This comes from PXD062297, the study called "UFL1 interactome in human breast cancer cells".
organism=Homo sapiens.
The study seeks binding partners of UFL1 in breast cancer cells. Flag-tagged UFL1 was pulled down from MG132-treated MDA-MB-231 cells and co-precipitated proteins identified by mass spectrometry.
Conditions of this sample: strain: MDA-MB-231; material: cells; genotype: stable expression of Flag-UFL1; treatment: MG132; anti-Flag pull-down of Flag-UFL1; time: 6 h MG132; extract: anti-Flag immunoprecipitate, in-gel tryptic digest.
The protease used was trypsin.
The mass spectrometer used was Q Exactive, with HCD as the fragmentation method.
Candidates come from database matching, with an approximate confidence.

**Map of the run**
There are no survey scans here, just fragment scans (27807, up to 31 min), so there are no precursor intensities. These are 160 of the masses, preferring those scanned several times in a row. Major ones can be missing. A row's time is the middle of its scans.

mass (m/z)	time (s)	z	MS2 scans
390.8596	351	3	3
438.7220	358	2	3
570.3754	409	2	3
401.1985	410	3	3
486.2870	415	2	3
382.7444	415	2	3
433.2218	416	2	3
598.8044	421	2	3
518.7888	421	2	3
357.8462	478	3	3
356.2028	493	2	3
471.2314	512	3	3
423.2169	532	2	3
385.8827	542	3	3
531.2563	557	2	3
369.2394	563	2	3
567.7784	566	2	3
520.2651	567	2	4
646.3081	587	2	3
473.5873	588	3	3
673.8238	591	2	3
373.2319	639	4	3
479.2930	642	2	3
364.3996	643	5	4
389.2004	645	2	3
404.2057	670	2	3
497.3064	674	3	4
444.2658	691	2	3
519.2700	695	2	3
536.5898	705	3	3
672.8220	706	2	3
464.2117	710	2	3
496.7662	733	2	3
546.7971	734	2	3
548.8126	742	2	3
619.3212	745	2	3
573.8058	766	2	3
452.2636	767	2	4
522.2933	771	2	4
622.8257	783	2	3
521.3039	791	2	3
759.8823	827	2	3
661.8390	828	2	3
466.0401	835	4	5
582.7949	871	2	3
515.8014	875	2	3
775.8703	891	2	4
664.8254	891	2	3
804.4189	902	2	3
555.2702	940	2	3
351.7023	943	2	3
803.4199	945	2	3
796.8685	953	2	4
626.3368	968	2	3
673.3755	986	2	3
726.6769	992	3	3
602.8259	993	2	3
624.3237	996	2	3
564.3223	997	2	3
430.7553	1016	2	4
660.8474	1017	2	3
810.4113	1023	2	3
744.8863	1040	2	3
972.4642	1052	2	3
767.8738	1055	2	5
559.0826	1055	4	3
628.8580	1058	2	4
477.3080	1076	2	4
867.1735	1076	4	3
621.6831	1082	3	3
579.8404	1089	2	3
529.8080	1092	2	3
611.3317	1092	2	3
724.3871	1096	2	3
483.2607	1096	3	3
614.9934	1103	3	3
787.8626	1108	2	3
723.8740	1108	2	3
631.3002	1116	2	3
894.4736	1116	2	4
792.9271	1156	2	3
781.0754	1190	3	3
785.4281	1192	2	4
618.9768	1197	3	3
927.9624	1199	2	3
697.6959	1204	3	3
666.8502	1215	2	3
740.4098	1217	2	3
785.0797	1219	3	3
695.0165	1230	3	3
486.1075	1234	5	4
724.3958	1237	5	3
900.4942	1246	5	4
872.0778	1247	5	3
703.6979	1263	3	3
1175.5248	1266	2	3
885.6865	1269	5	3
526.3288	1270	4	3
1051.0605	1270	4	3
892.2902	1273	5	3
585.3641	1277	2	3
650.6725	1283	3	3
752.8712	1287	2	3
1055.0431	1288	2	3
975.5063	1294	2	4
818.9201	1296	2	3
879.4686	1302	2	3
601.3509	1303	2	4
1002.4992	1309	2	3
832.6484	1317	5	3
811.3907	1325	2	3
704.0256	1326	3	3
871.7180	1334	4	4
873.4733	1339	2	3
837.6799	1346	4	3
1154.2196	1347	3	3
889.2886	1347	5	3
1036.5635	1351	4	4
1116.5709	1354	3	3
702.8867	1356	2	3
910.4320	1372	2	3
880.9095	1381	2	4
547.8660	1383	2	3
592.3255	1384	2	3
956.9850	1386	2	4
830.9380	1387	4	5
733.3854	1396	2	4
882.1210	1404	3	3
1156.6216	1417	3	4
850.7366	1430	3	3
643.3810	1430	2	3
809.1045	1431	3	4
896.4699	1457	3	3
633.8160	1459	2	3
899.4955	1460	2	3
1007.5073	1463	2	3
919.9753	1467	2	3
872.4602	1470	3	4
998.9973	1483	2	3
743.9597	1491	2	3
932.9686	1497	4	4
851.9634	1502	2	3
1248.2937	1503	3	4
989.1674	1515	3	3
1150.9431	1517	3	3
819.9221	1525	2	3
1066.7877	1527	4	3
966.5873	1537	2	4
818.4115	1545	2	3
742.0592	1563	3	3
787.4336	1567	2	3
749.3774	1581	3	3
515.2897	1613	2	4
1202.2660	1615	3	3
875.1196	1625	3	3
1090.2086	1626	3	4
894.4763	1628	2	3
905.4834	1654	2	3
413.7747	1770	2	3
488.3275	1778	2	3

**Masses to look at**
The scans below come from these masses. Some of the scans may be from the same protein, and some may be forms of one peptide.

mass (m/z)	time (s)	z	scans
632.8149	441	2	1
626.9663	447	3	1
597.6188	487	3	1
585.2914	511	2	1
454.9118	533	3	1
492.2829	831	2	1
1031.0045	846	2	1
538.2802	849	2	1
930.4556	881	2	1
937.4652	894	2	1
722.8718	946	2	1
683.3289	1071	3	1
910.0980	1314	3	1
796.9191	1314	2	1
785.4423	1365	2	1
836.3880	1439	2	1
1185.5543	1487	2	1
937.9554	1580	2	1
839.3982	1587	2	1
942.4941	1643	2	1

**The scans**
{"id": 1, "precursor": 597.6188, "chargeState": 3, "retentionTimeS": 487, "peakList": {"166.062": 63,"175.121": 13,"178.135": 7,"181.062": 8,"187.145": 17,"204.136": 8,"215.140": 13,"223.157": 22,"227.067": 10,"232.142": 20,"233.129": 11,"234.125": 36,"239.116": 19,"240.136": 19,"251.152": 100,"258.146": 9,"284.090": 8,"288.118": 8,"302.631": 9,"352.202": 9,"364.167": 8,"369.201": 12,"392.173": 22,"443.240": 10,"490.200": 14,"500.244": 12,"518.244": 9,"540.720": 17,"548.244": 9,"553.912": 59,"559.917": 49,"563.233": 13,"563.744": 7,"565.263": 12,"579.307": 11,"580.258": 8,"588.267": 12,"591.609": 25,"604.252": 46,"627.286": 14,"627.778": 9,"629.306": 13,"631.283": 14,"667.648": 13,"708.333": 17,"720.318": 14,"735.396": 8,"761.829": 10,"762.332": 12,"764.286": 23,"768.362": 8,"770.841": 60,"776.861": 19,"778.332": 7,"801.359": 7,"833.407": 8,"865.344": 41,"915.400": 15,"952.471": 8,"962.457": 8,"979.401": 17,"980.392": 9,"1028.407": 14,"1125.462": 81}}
Ranking:
* IHTGEKPFEC(cam)KEC(cam)R (possible, 55%)
* IHTGEKPYVC(cam)NQC(cam)GK (unlikely, 5%)
Assigned peaks, taking the likeliest candidate:
- y1, 175.121
- y7, 1028.407
- y8, 1125.462
- y8^2+, 563.233
- y9^2+, 627.286
- y11^2+, 720.318
- y12^2+, 770.841
- y13^3+, 559.917
- b2, 251.152
- b3, 352.202
- y12-18^2+, 761.829
- y12-17^2+, 762.332
- a2, 223.157
- p-18^3+, 591.609
- internal TGE, 288.118

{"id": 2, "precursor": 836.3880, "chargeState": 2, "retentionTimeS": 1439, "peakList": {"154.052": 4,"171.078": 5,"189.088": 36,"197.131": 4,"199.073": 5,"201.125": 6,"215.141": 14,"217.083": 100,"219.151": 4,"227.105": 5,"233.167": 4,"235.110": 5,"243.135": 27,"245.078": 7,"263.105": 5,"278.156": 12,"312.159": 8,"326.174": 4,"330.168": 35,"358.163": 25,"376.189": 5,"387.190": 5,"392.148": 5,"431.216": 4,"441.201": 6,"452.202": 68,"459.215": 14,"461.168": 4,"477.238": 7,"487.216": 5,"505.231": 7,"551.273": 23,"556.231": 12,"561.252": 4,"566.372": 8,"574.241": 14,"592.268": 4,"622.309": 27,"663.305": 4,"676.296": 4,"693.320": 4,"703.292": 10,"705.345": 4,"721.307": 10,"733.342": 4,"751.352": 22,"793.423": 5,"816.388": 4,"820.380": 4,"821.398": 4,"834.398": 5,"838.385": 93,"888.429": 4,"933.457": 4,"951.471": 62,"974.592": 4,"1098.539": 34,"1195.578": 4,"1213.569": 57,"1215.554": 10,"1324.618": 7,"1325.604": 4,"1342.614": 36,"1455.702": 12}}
Ranking:
* SELEDFLSEAVC(pam)MK (probable, 90%)
From: Tyrosine-protein kinase receptor UFO (AXL, P30530)
Assigned peaks:
- y2, 278.156
- y3, 452.202
- y4, 551.273
- y5, 622.309
- y6, 751.352
- y7, 838.385
- y8, 951.471
- y9, 1098.539
- y10, 1213.569
- y11, 1342.614
- y12, 1455.702
- b2, 217.083
- b3, 330.168
- b4, 459.215
- b5, 574.241
- b6, 721.307
- b7, 834.398
- y6-18, 733.342
- y7-18, 820.380
- y8-18, 933.457
- b2-18, 199.073
- b3-18, 312.159
- b4-18, 441.201
- b5-18, 556.231
- b6-18, 703.292
- b7-18, 816.388
- a2, 189.088
- a4, 431.216
- internal LS, 201.125
- internal EL-28, 215.141
- internal DF-28, 235.110
- internal EL, 243.135
- internal ED, 245.078
- internal DF, 263.105
- internal LED, 358.163
- internal DFL, 376.189
- internal SEAV, 387.190
- internal EDF, 392.148
- internal FLSE, 477.238
- internal LEDF, 505.231

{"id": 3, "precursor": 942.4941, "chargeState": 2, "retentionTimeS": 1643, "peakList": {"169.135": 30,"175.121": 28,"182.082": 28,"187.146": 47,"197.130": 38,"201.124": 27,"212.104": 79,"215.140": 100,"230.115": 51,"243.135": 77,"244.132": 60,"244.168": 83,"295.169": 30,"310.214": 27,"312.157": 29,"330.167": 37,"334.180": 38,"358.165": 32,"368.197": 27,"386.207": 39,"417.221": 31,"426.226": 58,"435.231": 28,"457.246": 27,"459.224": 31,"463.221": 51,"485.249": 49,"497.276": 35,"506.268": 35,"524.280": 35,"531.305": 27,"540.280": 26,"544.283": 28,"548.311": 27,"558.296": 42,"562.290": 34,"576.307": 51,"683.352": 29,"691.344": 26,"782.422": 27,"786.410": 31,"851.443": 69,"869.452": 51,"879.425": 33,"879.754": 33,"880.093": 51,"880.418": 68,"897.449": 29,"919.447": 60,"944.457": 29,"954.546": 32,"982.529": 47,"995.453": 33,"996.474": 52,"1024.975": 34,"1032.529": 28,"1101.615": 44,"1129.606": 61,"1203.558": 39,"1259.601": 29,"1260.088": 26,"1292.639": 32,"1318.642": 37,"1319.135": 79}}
Ranking:
* IESFVVEDIATGVQTLY (confident, 99%)
From: Antiviral innate immune response receptor RIG-I (RIGI, O95786)
Assigned peaks:
- y1, 182.082
- y2, 295.169
- y4, 524.280
- b2, 243.135
- b3, 330.167
- b5, 576.307
- b8, 919.447
- b9, 1032.529
- y4-18, 506.268
- b3-18, 312.157
- b4-18, 459.224
- b5-18, 558.296
- b7-18, 786.410
- a2, 215.140
- a5, 548.311
- internal ATG-18, 212.104
- internal ATG, 230.115
- internal SFV, 334.180
- internal EDI, 358.165
- internal TGVQ, 386.207
- internal ESFV, 463.221

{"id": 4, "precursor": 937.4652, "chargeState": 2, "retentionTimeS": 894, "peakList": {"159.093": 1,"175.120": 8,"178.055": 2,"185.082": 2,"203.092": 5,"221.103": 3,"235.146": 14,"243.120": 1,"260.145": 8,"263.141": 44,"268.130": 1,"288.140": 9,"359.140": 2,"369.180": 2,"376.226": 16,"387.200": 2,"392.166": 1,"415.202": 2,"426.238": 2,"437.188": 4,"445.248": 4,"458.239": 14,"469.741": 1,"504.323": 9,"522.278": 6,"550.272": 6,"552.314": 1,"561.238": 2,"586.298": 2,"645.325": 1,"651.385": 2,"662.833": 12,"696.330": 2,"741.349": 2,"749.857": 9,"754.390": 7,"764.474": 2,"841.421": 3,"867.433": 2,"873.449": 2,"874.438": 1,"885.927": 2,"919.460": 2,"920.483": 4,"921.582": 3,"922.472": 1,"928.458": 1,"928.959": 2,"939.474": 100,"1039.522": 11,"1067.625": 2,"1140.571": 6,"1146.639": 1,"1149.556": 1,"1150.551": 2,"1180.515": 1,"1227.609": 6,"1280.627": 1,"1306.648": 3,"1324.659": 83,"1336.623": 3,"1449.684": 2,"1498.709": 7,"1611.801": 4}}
Ranking:
* YVLC(pam)PSTTPSPAQPADR (probable, 90%)
From: Tyrosine-protein kinase receptor UFO (AXL, P30530)
Assigned peaks:
- y1, 175.120
- y4, 458.239
- y5, 586.298
- y7, 754.390
- y8, 841.421
- y9^2+, 469.741
- y10, 1039.522
- y11, 1140.571
- y12, 1227.609
- y13, 1324.659
- y13^2+, 662.833
- y14, 1498.709
- y14^2+, 749.857
- y15, 1611.801
- b2, 263.141
- b3, 376.226
- b4, 550.272
- y13-18, 1306.648
- y14-17^2+, 741.349
- a2, 235.146
- a4, 522.278
- p-18^2+, 928.458
- p-17^2+, 928.959
- internal LC(pam)-28, 260.145
- internal LC(pam), 288.140
- internal C(pam)PS, 359.140

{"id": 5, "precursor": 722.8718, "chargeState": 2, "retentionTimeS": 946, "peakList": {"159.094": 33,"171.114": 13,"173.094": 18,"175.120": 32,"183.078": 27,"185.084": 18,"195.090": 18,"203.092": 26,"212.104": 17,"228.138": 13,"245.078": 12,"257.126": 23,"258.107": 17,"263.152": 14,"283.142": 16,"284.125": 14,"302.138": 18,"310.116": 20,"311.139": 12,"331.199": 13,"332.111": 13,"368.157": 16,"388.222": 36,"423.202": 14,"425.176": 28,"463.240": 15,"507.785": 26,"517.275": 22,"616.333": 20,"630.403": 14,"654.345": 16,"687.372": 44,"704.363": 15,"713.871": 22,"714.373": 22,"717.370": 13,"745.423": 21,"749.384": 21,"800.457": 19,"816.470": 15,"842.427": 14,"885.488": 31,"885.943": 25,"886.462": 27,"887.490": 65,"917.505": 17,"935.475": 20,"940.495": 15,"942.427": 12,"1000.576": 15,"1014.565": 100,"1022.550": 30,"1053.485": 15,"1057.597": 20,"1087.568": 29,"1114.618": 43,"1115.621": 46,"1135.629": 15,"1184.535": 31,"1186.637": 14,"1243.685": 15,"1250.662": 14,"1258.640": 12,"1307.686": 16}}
Ranking:
* HGDLHSFLLYSR (confident, 99%)
From: Tyrosine-protein kinase receptor UFO (AXL, P30530)
Assigned peaks:
- y1, 175.120
- y7, 885.488
- y8, 1022.550
- y9, 1135.629
- y10, 1250.662
- y11, 1307.686
- y11^2+, 654.345
- b2, 195.090
- b3, 310.116
- b4, 423.202
- p-18^2+, 713.871
- p-18^2+ 13C, 714.373

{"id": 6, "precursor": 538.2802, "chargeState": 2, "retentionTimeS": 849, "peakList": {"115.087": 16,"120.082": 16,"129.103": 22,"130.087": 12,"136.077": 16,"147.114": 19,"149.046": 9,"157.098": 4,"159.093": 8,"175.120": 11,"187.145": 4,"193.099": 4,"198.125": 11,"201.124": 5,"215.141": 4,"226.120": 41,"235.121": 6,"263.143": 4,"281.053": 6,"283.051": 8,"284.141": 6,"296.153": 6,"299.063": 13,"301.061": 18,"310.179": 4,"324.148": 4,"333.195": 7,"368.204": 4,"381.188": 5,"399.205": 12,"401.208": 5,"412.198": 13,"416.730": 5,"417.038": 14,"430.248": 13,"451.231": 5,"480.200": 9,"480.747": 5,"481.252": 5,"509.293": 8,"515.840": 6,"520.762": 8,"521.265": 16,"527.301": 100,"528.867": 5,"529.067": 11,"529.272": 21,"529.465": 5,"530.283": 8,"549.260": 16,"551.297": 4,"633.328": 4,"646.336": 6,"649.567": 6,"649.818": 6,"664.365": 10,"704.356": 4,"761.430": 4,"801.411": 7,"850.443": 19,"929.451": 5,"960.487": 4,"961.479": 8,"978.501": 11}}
Ranking:
* PQWHPPWK (confident, 99%)
From: Pleiotropic regulator 1 (PLRG1, O43660)
Assigned peaks:
- y1, 147.114
- y2, 333.195
- y3, 430.248
- y4, 527.301
- y5, 664.365
- y6, 850.443
- y7, 978.501
- b2, 226.120
- b3, 412.198
- b4, 549.260
- b7, 929.451
- y1-18, 129.103
- y1-17, 130.087
- y4-18, 509.293
- y7-17, 961.479
- a2, 198.125
- a4, 521.265
- p-18^2+, 529.272
- internal HP, 235.121
- internal PW, 284.141
- internal WH-28, 296.153
- internal WH, 324.148
- W immonium, 159.093

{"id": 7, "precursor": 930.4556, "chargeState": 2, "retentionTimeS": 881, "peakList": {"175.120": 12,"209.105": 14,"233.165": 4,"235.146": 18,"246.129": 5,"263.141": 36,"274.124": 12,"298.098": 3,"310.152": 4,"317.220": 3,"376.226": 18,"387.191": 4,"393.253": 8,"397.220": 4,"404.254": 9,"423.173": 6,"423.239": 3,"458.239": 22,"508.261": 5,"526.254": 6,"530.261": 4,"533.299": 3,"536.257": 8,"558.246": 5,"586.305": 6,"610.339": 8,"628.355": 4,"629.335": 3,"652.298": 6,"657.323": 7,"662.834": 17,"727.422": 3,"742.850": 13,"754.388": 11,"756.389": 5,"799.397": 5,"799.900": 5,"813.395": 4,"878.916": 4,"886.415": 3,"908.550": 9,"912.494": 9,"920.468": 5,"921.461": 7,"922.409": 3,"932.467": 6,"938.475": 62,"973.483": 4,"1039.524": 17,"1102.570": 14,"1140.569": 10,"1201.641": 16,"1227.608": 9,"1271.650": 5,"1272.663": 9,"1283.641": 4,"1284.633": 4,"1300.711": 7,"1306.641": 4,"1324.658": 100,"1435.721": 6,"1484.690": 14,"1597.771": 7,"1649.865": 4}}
Compared with scan 4, the neutral mass is about 14.02 Da lighter. Shared peaks include that scan's y1, y4, y7, y10, y11, y12, y13 and y13^2+. Shifted by that mass, divided by the ion's charge: scan 4's b4 to 536.257, y14 to 1484.690, y14^2+ to 742.850, y15 to 1597.771.
Ranking:
* YVLC(cam)PSTTPSPAQPADR (confident, 99%)
From: Tyrosine-protein kinase receptor UFO (AXL, P30530)
Assigned peaks:
- y1, 175.120
- y4, 458.239
- y7, 754.388
- y9, 938.475
- y10, 1039.524
- y11, 1140.569
- y12, 1227.608
- y13, 1324.658
- y13^2+, 662.834
- y14, 1484.690
- y14^2+, 742.850
- y15, 1597.771
- y15^2+, 799.397
- b2, 263.141
- b3, 376.226
- b4, 536.257
- y9-18, 920.468
- y13-18, 1306.641
- a2, 235.146
- a4, 508.261
- p-18^2+, 921.461
- internal LC(cam)-28, 246.129
- internal LC(cam), 274.124
- internal PSTT, 387.191
- y15^2+ 13C, 799.900

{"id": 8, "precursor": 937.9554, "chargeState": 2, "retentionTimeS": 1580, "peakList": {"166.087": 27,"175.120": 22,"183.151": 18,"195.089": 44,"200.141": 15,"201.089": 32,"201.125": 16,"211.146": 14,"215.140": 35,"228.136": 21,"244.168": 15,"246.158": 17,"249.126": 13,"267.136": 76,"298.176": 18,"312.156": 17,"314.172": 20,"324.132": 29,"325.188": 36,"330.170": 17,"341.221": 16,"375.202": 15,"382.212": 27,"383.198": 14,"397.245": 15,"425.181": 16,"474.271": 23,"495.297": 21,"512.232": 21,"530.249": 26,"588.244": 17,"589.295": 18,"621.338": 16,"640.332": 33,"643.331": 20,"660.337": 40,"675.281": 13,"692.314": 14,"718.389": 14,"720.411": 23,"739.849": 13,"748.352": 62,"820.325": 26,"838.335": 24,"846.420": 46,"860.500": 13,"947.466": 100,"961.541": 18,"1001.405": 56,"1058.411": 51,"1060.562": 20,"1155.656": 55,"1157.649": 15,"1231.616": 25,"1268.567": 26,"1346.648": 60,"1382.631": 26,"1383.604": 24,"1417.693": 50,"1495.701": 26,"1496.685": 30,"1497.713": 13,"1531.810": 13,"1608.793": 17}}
Ranking:
* GHETYSYYGPLNLLTF (confident, 99%)
From: Sphingolipid delta(4)-desaturase DES1 (DEGS1, O15121)
Assigned peaks:
- y1, 166.087
- y2, 267.136
- b2, 195.089
- b3, 324.132
- b4, 425.181
- b5, 588.244
- b6, 675.281
- b7, 838.335
- b8, 1001.405
- b11, 1268.567
- b13, 1495.701
- b13^2+, 748.352
- b14, 1608.793
- y2-18, 249.126
- b7-18, 820.325
- b15-18^2+, 846.420
- internal PLN, 325.188
- internal LNL, 341.221
- internal GPLN, 382.212

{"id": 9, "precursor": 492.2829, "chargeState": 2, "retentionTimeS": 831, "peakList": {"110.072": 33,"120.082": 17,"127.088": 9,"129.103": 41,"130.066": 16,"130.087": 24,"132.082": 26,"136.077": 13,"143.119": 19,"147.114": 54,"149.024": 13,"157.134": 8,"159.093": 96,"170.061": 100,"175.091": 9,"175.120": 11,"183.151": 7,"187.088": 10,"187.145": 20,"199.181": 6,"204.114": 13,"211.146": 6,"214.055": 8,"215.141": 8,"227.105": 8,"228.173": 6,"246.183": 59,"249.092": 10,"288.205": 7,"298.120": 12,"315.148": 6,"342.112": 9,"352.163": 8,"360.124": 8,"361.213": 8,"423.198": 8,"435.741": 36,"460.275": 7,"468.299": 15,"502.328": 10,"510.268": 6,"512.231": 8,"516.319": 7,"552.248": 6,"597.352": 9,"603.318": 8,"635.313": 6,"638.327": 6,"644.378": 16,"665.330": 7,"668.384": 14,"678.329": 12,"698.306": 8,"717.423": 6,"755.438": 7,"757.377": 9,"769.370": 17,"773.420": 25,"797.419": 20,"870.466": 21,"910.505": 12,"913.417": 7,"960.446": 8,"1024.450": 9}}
Ranking:
* LPEQVELR (probable, 90%)
From: Patatin-like phospholipase domain-containing protein 2 (PNPLA2, Q96AD5)
Assigned peaks:
- y1, 175.120
- y2, 288.205
- y4, 516.319
- y5, 644.378
- y6, 773.420
- y7, 870.466
- y7^2+, 435.741
- b2, 211.146
- a2, 183.151

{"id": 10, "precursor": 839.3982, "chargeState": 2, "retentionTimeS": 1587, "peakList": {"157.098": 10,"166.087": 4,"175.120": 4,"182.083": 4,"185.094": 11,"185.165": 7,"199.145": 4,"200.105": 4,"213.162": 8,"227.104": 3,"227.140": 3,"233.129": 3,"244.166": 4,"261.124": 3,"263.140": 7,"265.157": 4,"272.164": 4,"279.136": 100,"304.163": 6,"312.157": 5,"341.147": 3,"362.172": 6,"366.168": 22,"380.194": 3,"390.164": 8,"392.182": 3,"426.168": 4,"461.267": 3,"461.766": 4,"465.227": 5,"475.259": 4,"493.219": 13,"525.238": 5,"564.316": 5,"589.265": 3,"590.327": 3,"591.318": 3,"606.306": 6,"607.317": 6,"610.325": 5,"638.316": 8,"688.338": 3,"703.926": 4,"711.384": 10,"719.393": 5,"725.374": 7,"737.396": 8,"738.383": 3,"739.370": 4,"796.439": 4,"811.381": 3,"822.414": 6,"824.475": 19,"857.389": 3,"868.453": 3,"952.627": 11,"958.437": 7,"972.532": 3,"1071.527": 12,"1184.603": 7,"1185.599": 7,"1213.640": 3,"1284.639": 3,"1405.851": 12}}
Ranking:
* VLYDFVMDDTISPY (probable, 85%)
From: Sphingolipid delta(4)-desaturase DES1 (DEGS1, O15121)
Assigned peaks:
- y1, 182.083
- y2, 279.136
- y3, 366.168
- b2, 213.162
- b5, 638.316
- b6, 737.396
- y2-18, 261.124
- a2, 185.165
- a5, 610.325
- internal DFV, 362.172
- internal LYD, 392.182
- internal YDF, 426.168
- internal DFVM, 493.219
- internal YDFV, 525.238

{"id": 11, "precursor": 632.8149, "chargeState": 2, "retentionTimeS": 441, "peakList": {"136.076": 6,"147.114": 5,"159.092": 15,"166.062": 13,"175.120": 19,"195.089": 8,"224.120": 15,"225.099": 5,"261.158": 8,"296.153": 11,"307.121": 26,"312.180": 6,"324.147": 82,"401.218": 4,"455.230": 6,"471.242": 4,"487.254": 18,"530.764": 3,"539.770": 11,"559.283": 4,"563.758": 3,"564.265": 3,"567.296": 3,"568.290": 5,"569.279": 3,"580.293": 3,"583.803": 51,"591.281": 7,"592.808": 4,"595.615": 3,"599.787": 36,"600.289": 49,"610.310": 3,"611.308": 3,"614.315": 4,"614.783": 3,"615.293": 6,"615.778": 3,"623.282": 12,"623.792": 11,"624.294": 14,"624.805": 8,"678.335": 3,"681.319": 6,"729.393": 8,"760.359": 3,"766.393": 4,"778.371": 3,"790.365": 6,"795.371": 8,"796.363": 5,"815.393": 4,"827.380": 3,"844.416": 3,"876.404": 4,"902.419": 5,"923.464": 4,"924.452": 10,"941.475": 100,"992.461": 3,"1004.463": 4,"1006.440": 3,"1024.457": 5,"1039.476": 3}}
Ranking:
* WHPDKNPENK (probable, 90%)
From: DnaJ homolog subfamily B member 6 (DNAJB6, O75190) (or a close relative)
Assigned peaks:
- y1, 147.114
- y2, 261.158
- y4, 487.254
- y6, 729.393
- y7, 844.416
- y8, 941.475
- y8^2+, 471.242
- y9^2+, 539.770
- b2, 324.147
- b6, 778.371
- b8, 1004.463
- y8-18, 923.464
- y8-17, 924.452
- y9-18^2+, 530.764
- b6-18, 760.359
- a2, 296.153
- p-17^2+, 624.294
- internal PDKN, 455.230
- W immonium, 159.092

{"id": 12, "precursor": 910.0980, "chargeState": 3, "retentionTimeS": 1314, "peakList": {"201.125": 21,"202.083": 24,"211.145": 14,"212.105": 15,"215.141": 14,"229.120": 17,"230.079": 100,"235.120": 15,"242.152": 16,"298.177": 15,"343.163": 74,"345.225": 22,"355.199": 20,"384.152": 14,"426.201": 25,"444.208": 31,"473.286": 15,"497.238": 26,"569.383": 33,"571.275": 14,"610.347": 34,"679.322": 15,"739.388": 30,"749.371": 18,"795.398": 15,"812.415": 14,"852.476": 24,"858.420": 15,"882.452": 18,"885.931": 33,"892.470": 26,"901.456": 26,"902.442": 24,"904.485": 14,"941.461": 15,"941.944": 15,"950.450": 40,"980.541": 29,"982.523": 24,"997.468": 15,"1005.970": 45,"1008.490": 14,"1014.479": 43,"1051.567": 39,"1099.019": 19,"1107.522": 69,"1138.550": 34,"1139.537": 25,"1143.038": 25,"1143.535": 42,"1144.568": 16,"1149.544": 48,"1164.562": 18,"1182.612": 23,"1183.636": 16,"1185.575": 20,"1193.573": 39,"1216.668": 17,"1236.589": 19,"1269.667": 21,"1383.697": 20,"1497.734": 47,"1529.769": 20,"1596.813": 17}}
Ranking:
* NDITAWQEC(pam)VNNSMAQLEHQAVR (probable, 90%)
From: Pre-mRNA-splicing factor SPF27 (BCAS2, O75934)
Assigned peaks:
- y3, 345.225
- y4, 473.286
- y5, 610.347
- y6, 739.388
- y7, 852.476
- y8, 980.541
- y9, 1051.567
- y10, 1182.612
- y12, 1383.697
- y13, 1497.734
- y13^2+, 749.371
- y14, 1596.813
- y15^2+, 885.931
- y16^2+, 950.450
- y17^2+, 1014.479
- y18^2+, 1107.522
- y19^2+, 1143.038
- y20^2+, 1193.573
- b2, 230.079
- b3, 343.163
- b4, 444.208
- y16-17^2+, 941.944
- y17-17^2+, 1005.970
- y18-17^2+, 1099.019
- b4-18, 426.201
- b5-18, 497.238
- a2, 202.083
- internal DI-28, 201.125
- internal IT, 215.141
- internal DI, 229.120
- internal QL, 242.152
- y19^2+ 13C, 1143.535

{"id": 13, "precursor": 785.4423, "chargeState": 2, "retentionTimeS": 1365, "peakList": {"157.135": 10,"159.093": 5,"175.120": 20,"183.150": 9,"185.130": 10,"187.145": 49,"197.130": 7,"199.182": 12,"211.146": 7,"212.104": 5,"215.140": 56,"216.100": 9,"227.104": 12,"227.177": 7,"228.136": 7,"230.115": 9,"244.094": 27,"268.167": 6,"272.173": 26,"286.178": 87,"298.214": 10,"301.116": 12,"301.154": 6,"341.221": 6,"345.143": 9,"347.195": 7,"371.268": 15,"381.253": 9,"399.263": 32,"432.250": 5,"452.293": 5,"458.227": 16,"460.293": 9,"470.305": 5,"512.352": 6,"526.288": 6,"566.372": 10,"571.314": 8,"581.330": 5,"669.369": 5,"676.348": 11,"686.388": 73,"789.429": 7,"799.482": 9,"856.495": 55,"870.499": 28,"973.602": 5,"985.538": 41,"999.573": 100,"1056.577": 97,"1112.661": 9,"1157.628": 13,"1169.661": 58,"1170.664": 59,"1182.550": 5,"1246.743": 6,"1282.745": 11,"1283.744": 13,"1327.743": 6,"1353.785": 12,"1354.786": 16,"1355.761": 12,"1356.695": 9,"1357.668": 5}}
Ranking: not identified

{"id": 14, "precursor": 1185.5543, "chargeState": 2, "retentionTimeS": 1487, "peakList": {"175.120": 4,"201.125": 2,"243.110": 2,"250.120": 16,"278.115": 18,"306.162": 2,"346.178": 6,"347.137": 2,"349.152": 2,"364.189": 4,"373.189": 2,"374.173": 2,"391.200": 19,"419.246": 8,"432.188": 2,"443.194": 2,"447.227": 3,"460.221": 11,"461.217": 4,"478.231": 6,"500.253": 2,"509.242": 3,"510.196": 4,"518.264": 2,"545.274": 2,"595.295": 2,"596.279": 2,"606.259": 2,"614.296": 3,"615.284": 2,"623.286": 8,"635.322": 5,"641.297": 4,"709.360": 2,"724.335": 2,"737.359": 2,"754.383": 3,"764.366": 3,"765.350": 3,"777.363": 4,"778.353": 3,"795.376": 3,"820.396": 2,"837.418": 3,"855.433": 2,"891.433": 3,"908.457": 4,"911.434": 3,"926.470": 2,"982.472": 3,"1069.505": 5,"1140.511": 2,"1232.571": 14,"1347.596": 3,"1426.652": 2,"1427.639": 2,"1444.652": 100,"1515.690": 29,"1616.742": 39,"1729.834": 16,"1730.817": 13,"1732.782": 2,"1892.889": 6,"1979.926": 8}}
Ranking:
* NYLSYLTAPDYSAFETDIMR (confident, 99%)
From: Pre-mRNA-splicing factor SPF27 (BCAS2, O75934)
Assigned peaks:
- y1, 175.120
- y2, 306.162
- y3, 419.246
- y5, 635.322
- y6, 764.366
- y7, 911.434
- y8, 982.472
- y9, 1069.505
- y10, 1232.571
- y11, 1347.596
- y12, 1444.652
- y13, 1515.690
- y14, 1616.742
- y15, 1729.834
- y16, 1892.889
- y17, 1979.926
- b2, 278.115
- b3, 391.200
- b4, 478.231
- b5, 641.297
- b6, 754.383
- b7, 855.433
- b8, 926.470
- y12-18, 1426.652
- b3-18, 373.189
- b3-17, 374.173
- b4-18, 460.221
- b5-18, 623.286
- b6-17, 737.359
- b7-18, 837.418
- b8-18, 908.457
- a2, 250.120
- internal LS, 201.125
- internal YLS-18, 346.178
- internal YLS, 364.189

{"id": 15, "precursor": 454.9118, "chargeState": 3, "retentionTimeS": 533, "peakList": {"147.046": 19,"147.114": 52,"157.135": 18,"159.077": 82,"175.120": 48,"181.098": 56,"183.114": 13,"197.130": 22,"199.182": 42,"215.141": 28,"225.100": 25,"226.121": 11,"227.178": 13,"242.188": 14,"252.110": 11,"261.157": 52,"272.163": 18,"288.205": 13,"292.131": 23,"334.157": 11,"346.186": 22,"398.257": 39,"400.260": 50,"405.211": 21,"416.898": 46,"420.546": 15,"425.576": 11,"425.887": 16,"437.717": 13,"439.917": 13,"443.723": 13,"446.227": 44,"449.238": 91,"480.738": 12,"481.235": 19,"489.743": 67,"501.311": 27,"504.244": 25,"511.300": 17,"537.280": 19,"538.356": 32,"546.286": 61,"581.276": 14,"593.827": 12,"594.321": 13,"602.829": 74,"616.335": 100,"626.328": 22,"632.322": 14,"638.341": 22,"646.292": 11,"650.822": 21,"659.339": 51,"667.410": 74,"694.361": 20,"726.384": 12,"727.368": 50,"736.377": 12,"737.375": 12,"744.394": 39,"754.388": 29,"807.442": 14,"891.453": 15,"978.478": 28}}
Ranking:
* SALLSHQDIHNK (confident, 99%)
From: Zinc finger protein with KRAB and SCAN domains 8 (ZKSCAN8, Q15776)
Assigned peaks:
- y1, 147.114
- y2, 261.157
- y4, 511.300
- y5, 626.328
- y6, 754.388
- y7, 891.453
- y7^2+, 446.227
- y8, 978.478
- y8^2+, 489.743
- y9^2+, 546.286
- y10^2+, 602.829
- y11^2+, 638.341
- b2, 159.077
- b3, 272.163
- y6-18, 736.377
- y7-17^2+, 437.717
- y8-18^2+, 480.738
- y8-17^2+, 481.235
- y9-18^2+, 537.280
- y10-18^2+, 593.827
- y10-17^2+, 594.321
- p-17^3+, 449.238
- internal LL-28, 199.182
- internal SH, 225.100
- internal LL, 227.178
- internal HN, 252.110

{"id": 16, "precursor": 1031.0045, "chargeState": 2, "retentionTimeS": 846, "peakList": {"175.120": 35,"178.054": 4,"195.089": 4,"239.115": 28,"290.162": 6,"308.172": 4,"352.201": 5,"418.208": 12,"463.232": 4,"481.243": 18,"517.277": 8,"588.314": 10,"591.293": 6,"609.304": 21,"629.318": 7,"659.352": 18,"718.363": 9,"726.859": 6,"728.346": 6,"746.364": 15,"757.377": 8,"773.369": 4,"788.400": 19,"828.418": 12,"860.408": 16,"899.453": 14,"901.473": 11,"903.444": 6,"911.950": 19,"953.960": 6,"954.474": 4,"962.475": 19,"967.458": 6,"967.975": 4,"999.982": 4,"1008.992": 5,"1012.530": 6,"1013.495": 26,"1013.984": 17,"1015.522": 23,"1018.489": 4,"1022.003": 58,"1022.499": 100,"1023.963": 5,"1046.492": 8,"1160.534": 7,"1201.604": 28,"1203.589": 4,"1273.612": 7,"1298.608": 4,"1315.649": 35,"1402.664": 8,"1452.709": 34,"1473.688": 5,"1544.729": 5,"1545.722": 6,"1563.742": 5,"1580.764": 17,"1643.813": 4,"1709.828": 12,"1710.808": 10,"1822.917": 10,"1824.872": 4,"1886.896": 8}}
Ranking:
* HTLEQHNWNIEAAVQDR (confident, 99%)
From: FAS-associated factor 2 (FAF2, Q96CS3)
Assigned peaks:
- y1, 175.120
- y3, 418.208
- y4, 517.277
- y5, 588.314
- y6, 659.352
- y7, 788.400
- y8, 901.473
- y9, 1015.522
- y10, 1201.604
- y11, 1315.649
- y12, 1452.709
- y12^2+, 726.859
- y13, 1580.764
- y14, 1709.828
- y15^2+, 911.950
- y16^2+, 962.475
- b2, 239.115
- b3, 352.201
- b4, 481.243
- b5, 609.304
- b6, 746.364
- b7, 860.408
- b8, 1046.492
- b9, 1160.534
- b10, 1273.612
- b11, 1402.664
- b12, 1473.688
- b13, 1544.729
- b14, 1643.813
- b16, 1886.896
- y11-17, 1298.608
- y13-17, 1563.742
- y15-17^2+, 903.444
- y16-17^2+, 953.960
- b4-18, 463.232
- b5-18, 591.293
- b6-18, 728.346
- a6, 718.363
- a8, 1018.489
- p-18^2+, 1022.003
- p-17^2+, 1022.499
- b13 13C, 1545.722

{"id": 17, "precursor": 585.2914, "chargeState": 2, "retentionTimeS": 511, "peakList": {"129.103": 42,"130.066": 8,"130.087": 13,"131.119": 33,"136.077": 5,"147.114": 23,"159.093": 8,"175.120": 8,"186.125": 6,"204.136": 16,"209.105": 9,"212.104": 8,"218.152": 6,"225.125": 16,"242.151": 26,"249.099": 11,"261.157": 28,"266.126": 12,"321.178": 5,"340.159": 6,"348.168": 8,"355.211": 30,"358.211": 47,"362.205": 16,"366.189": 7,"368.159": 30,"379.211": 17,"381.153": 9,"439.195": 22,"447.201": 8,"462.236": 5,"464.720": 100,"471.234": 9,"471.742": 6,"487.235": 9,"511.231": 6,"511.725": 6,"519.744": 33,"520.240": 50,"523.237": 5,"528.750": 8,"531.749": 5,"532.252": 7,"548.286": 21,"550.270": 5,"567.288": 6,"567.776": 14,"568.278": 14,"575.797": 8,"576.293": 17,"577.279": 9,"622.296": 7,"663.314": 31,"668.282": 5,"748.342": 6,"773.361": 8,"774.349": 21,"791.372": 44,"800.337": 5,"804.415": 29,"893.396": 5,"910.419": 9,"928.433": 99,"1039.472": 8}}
Ranking: none found

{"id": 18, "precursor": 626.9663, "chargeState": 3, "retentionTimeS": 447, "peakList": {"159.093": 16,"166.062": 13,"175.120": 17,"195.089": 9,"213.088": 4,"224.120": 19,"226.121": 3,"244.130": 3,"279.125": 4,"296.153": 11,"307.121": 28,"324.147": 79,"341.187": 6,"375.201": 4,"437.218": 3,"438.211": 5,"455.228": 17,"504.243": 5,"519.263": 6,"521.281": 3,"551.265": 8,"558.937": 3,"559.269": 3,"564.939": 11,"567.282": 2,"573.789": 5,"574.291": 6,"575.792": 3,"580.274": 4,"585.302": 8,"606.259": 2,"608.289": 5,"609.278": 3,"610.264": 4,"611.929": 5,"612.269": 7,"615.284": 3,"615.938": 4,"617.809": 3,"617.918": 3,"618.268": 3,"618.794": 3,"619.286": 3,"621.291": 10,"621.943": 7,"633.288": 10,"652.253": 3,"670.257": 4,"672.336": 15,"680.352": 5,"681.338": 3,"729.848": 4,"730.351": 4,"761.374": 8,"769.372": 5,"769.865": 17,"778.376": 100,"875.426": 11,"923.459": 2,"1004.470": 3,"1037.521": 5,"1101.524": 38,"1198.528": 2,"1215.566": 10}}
Compared with scan 11, the neutral mass is about 614.26 Da heavier. Recurring here: that scan's b2, b6 and b8. Moved by the same mass: that scan's y4 to 1101.524 (y9 here).
Ranking:
* WHPDKNPENKEEAER (confident, 99%)
From: DnaJ homolog subfamily B member 6 (DNAJB6, O75190) (or a close relative)
Assigned peaks:
- y1, 175.120
- y3, 375.201
- y4, 504.243
- y5, 633.288
- y9, 1101.524
- y9^2+, 551.265
- y10, 1215.566
- y10^2+, 608.289
- y11^2+, 672.336
- y12^2+, 729.848
- y14^3+, 564.939
- b2, 324.147
- b6, 778.376
- b7, 875.426
- b7^2+, 438.211
- b8, 1004.470
- y5-18, 615.284
- y10-17, 1198.528
- y13-18^2+, 769.372
- y13-17^2+, 769.865
- a2, 296.153
- p-17^3+, 621.291
- internal PD, 213.088
- internal DK, 244.130
- internal PDK, 341.187
- internal PDKN, 455.228
- W immonium, 159.093
- y12^2+ 13C, 730.351

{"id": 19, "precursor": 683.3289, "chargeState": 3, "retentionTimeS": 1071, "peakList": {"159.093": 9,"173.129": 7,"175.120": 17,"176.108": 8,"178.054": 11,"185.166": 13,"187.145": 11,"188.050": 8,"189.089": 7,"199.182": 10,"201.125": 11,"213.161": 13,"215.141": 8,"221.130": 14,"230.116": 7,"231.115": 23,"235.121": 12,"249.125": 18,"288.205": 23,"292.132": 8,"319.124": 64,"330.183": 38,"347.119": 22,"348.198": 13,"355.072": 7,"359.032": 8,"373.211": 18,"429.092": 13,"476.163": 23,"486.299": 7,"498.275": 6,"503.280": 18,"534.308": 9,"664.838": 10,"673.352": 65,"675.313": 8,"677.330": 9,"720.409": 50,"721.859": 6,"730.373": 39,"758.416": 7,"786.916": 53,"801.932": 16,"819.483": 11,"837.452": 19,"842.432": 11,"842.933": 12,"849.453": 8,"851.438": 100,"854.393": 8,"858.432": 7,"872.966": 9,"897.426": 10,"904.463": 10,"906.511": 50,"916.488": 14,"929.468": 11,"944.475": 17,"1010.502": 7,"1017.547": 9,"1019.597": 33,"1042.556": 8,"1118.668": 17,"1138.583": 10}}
Ranking:
* C(cam)WELNPQDRPSFTELR (confident, 99%)
From: Tyrosine-protein kinase receptor UFO (AXL, P30530)
Assigned peaks:
- y1, 175.120
- y2, 288.205
- y7, 849.453
- y8^2+, 503.280
- y11^2+, 673.352
- y12^2+, 730.373
- y13^2+, 786.916
- y14^2+, 851.438
- y15^2+, 944.475
- b2, 347.119
- b3, 476.163
- y11-17^2+, 664.838
- y12-17^2+, 721.859
- y14-18^2+, 842.432
- a2, 319.124
- p-18^3+, 677.330
- internal FT-28, 221.130
- internal FT-18, 231.115
- internal FT, 249.125
- W immonium, 159.093
- y14-18^2+ 13C, 842.933

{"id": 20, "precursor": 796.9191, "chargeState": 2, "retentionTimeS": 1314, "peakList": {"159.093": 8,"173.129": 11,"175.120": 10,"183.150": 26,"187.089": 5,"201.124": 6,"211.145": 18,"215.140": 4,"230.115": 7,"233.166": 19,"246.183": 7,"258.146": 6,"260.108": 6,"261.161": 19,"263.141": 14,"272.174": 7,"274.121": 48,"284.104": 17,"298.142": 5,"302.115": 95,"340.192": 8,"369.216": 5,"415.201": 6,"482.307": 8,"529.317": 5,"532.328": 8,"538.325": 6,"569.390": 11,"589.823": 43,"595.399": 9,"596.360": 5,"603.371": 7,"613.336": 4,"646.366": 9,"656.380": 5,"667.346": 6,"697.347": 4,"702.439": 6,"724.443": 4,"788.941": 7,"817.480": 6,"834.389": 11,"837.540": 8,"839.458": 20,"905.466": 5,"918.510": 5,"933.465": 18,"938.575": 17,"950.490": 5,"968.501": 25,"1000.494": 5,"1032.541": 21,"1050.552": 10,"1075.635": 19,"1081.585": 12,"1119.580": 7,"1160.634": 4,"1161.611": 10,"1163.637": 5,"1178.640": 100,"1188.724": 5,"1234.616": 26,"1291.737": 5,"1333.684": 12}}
Ranking:
* DWLPLEGWNHVVK (confident, 99%)
From: Gem-associated protein 4 (GEMIN4, P57678)
Assigned peaks:
- y2, 246.183
- y4, 482.307
- y5, 596.360
- y7, 839.458
- y8, 968.501
- y9, 1081.585
- y10, 1178.640
- y10^2+, 589.823
- y11^2+, 646.366
- b2, 302.115
- b3, 415.201
- y8-18, 950.490
- y10-18, 1160.634
- y10-17, 1161.611
- b2-18, 284.104
- a2, 274.121
- internal LP-28, 183.150
- internal LP, 211.145
- W immonium, 159.093

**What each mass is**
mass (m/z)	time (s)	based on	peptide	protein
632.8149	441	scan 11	WHPDKNPENK	DNAJB6 (or a close relative)
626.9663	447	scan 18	WHPDKNPENKEEAER	DNAJB6 (or a close relative)
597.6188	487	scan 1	IHTGEKPFEC(cam)KEC(cam)R (uncertain)	-
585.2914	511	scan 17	unknown	-
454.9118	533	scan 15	SALLSHQDIHNK	ZKSCAN8
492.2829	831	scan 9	LPEQVELR	PNPLA2
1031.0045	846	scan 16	HTLEQHNWNIEAAVQDR	FAF2
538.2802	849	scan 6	PQWHPPWK	PLRG1
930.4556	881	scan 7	YVLC(cam)PSTTPSPAQPADR	AXL
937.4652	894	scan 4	YVLC(pam)PSTTPSPAQPADR	AXL
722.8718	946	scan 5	HGDLHSFLLYSR	AXL
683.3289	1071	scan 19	C(cam)WELNPQDRPSFTELR	AXL
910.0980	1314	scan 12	NDITAWQEC(pam)VNNSMAQLEHQAVR	BCAS2
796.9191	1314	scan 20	DWLPLEGWNHVVK	GEMIN4
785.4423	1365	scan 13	unknown	-
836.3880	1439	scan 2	SELEDFLSEAVC(pam)MK	AXL
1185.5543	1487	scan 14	NYLSYLTAPDYSAFETDIMR	BCAS2
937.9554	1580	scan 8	GHETYSYYGPLNLLTF	DEGS1
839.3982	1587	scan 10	VLYDFVMDDTISPY	DEGS1
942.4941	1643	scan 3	IESFVVEDIATGVQTLY	RIGI

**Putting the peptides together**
- Scans 2, 4, 5, 7 and 19: 4 peptides of Tyrosine-protein kinase receptor UFO (AXL, P30530). These scans cover residues 577-590, 625-636, 785-800 and 866-882 of its 894 residues.
- Scans 8 and 10: 2 peptides of Sphingolipid delta(4)-desaturase DES1 (DEGS1, O15121). These scans cover residues 239-254 and 296-309 of its 323 residues.
- Scans 11 and 18: 2 peptides of DnaJ homolog subfamily B member 6 (DNAJB6, O75190). These scans cover residues 30-44 of its 326 residues. Each could also come from a close relative.
- Scans 12 and 14: 2 peptides of Pre-mRNA-splicing factor SPF27 (BCAS2, O75934). These scans cover residues 48-67 and 98-120 of its 225 residues.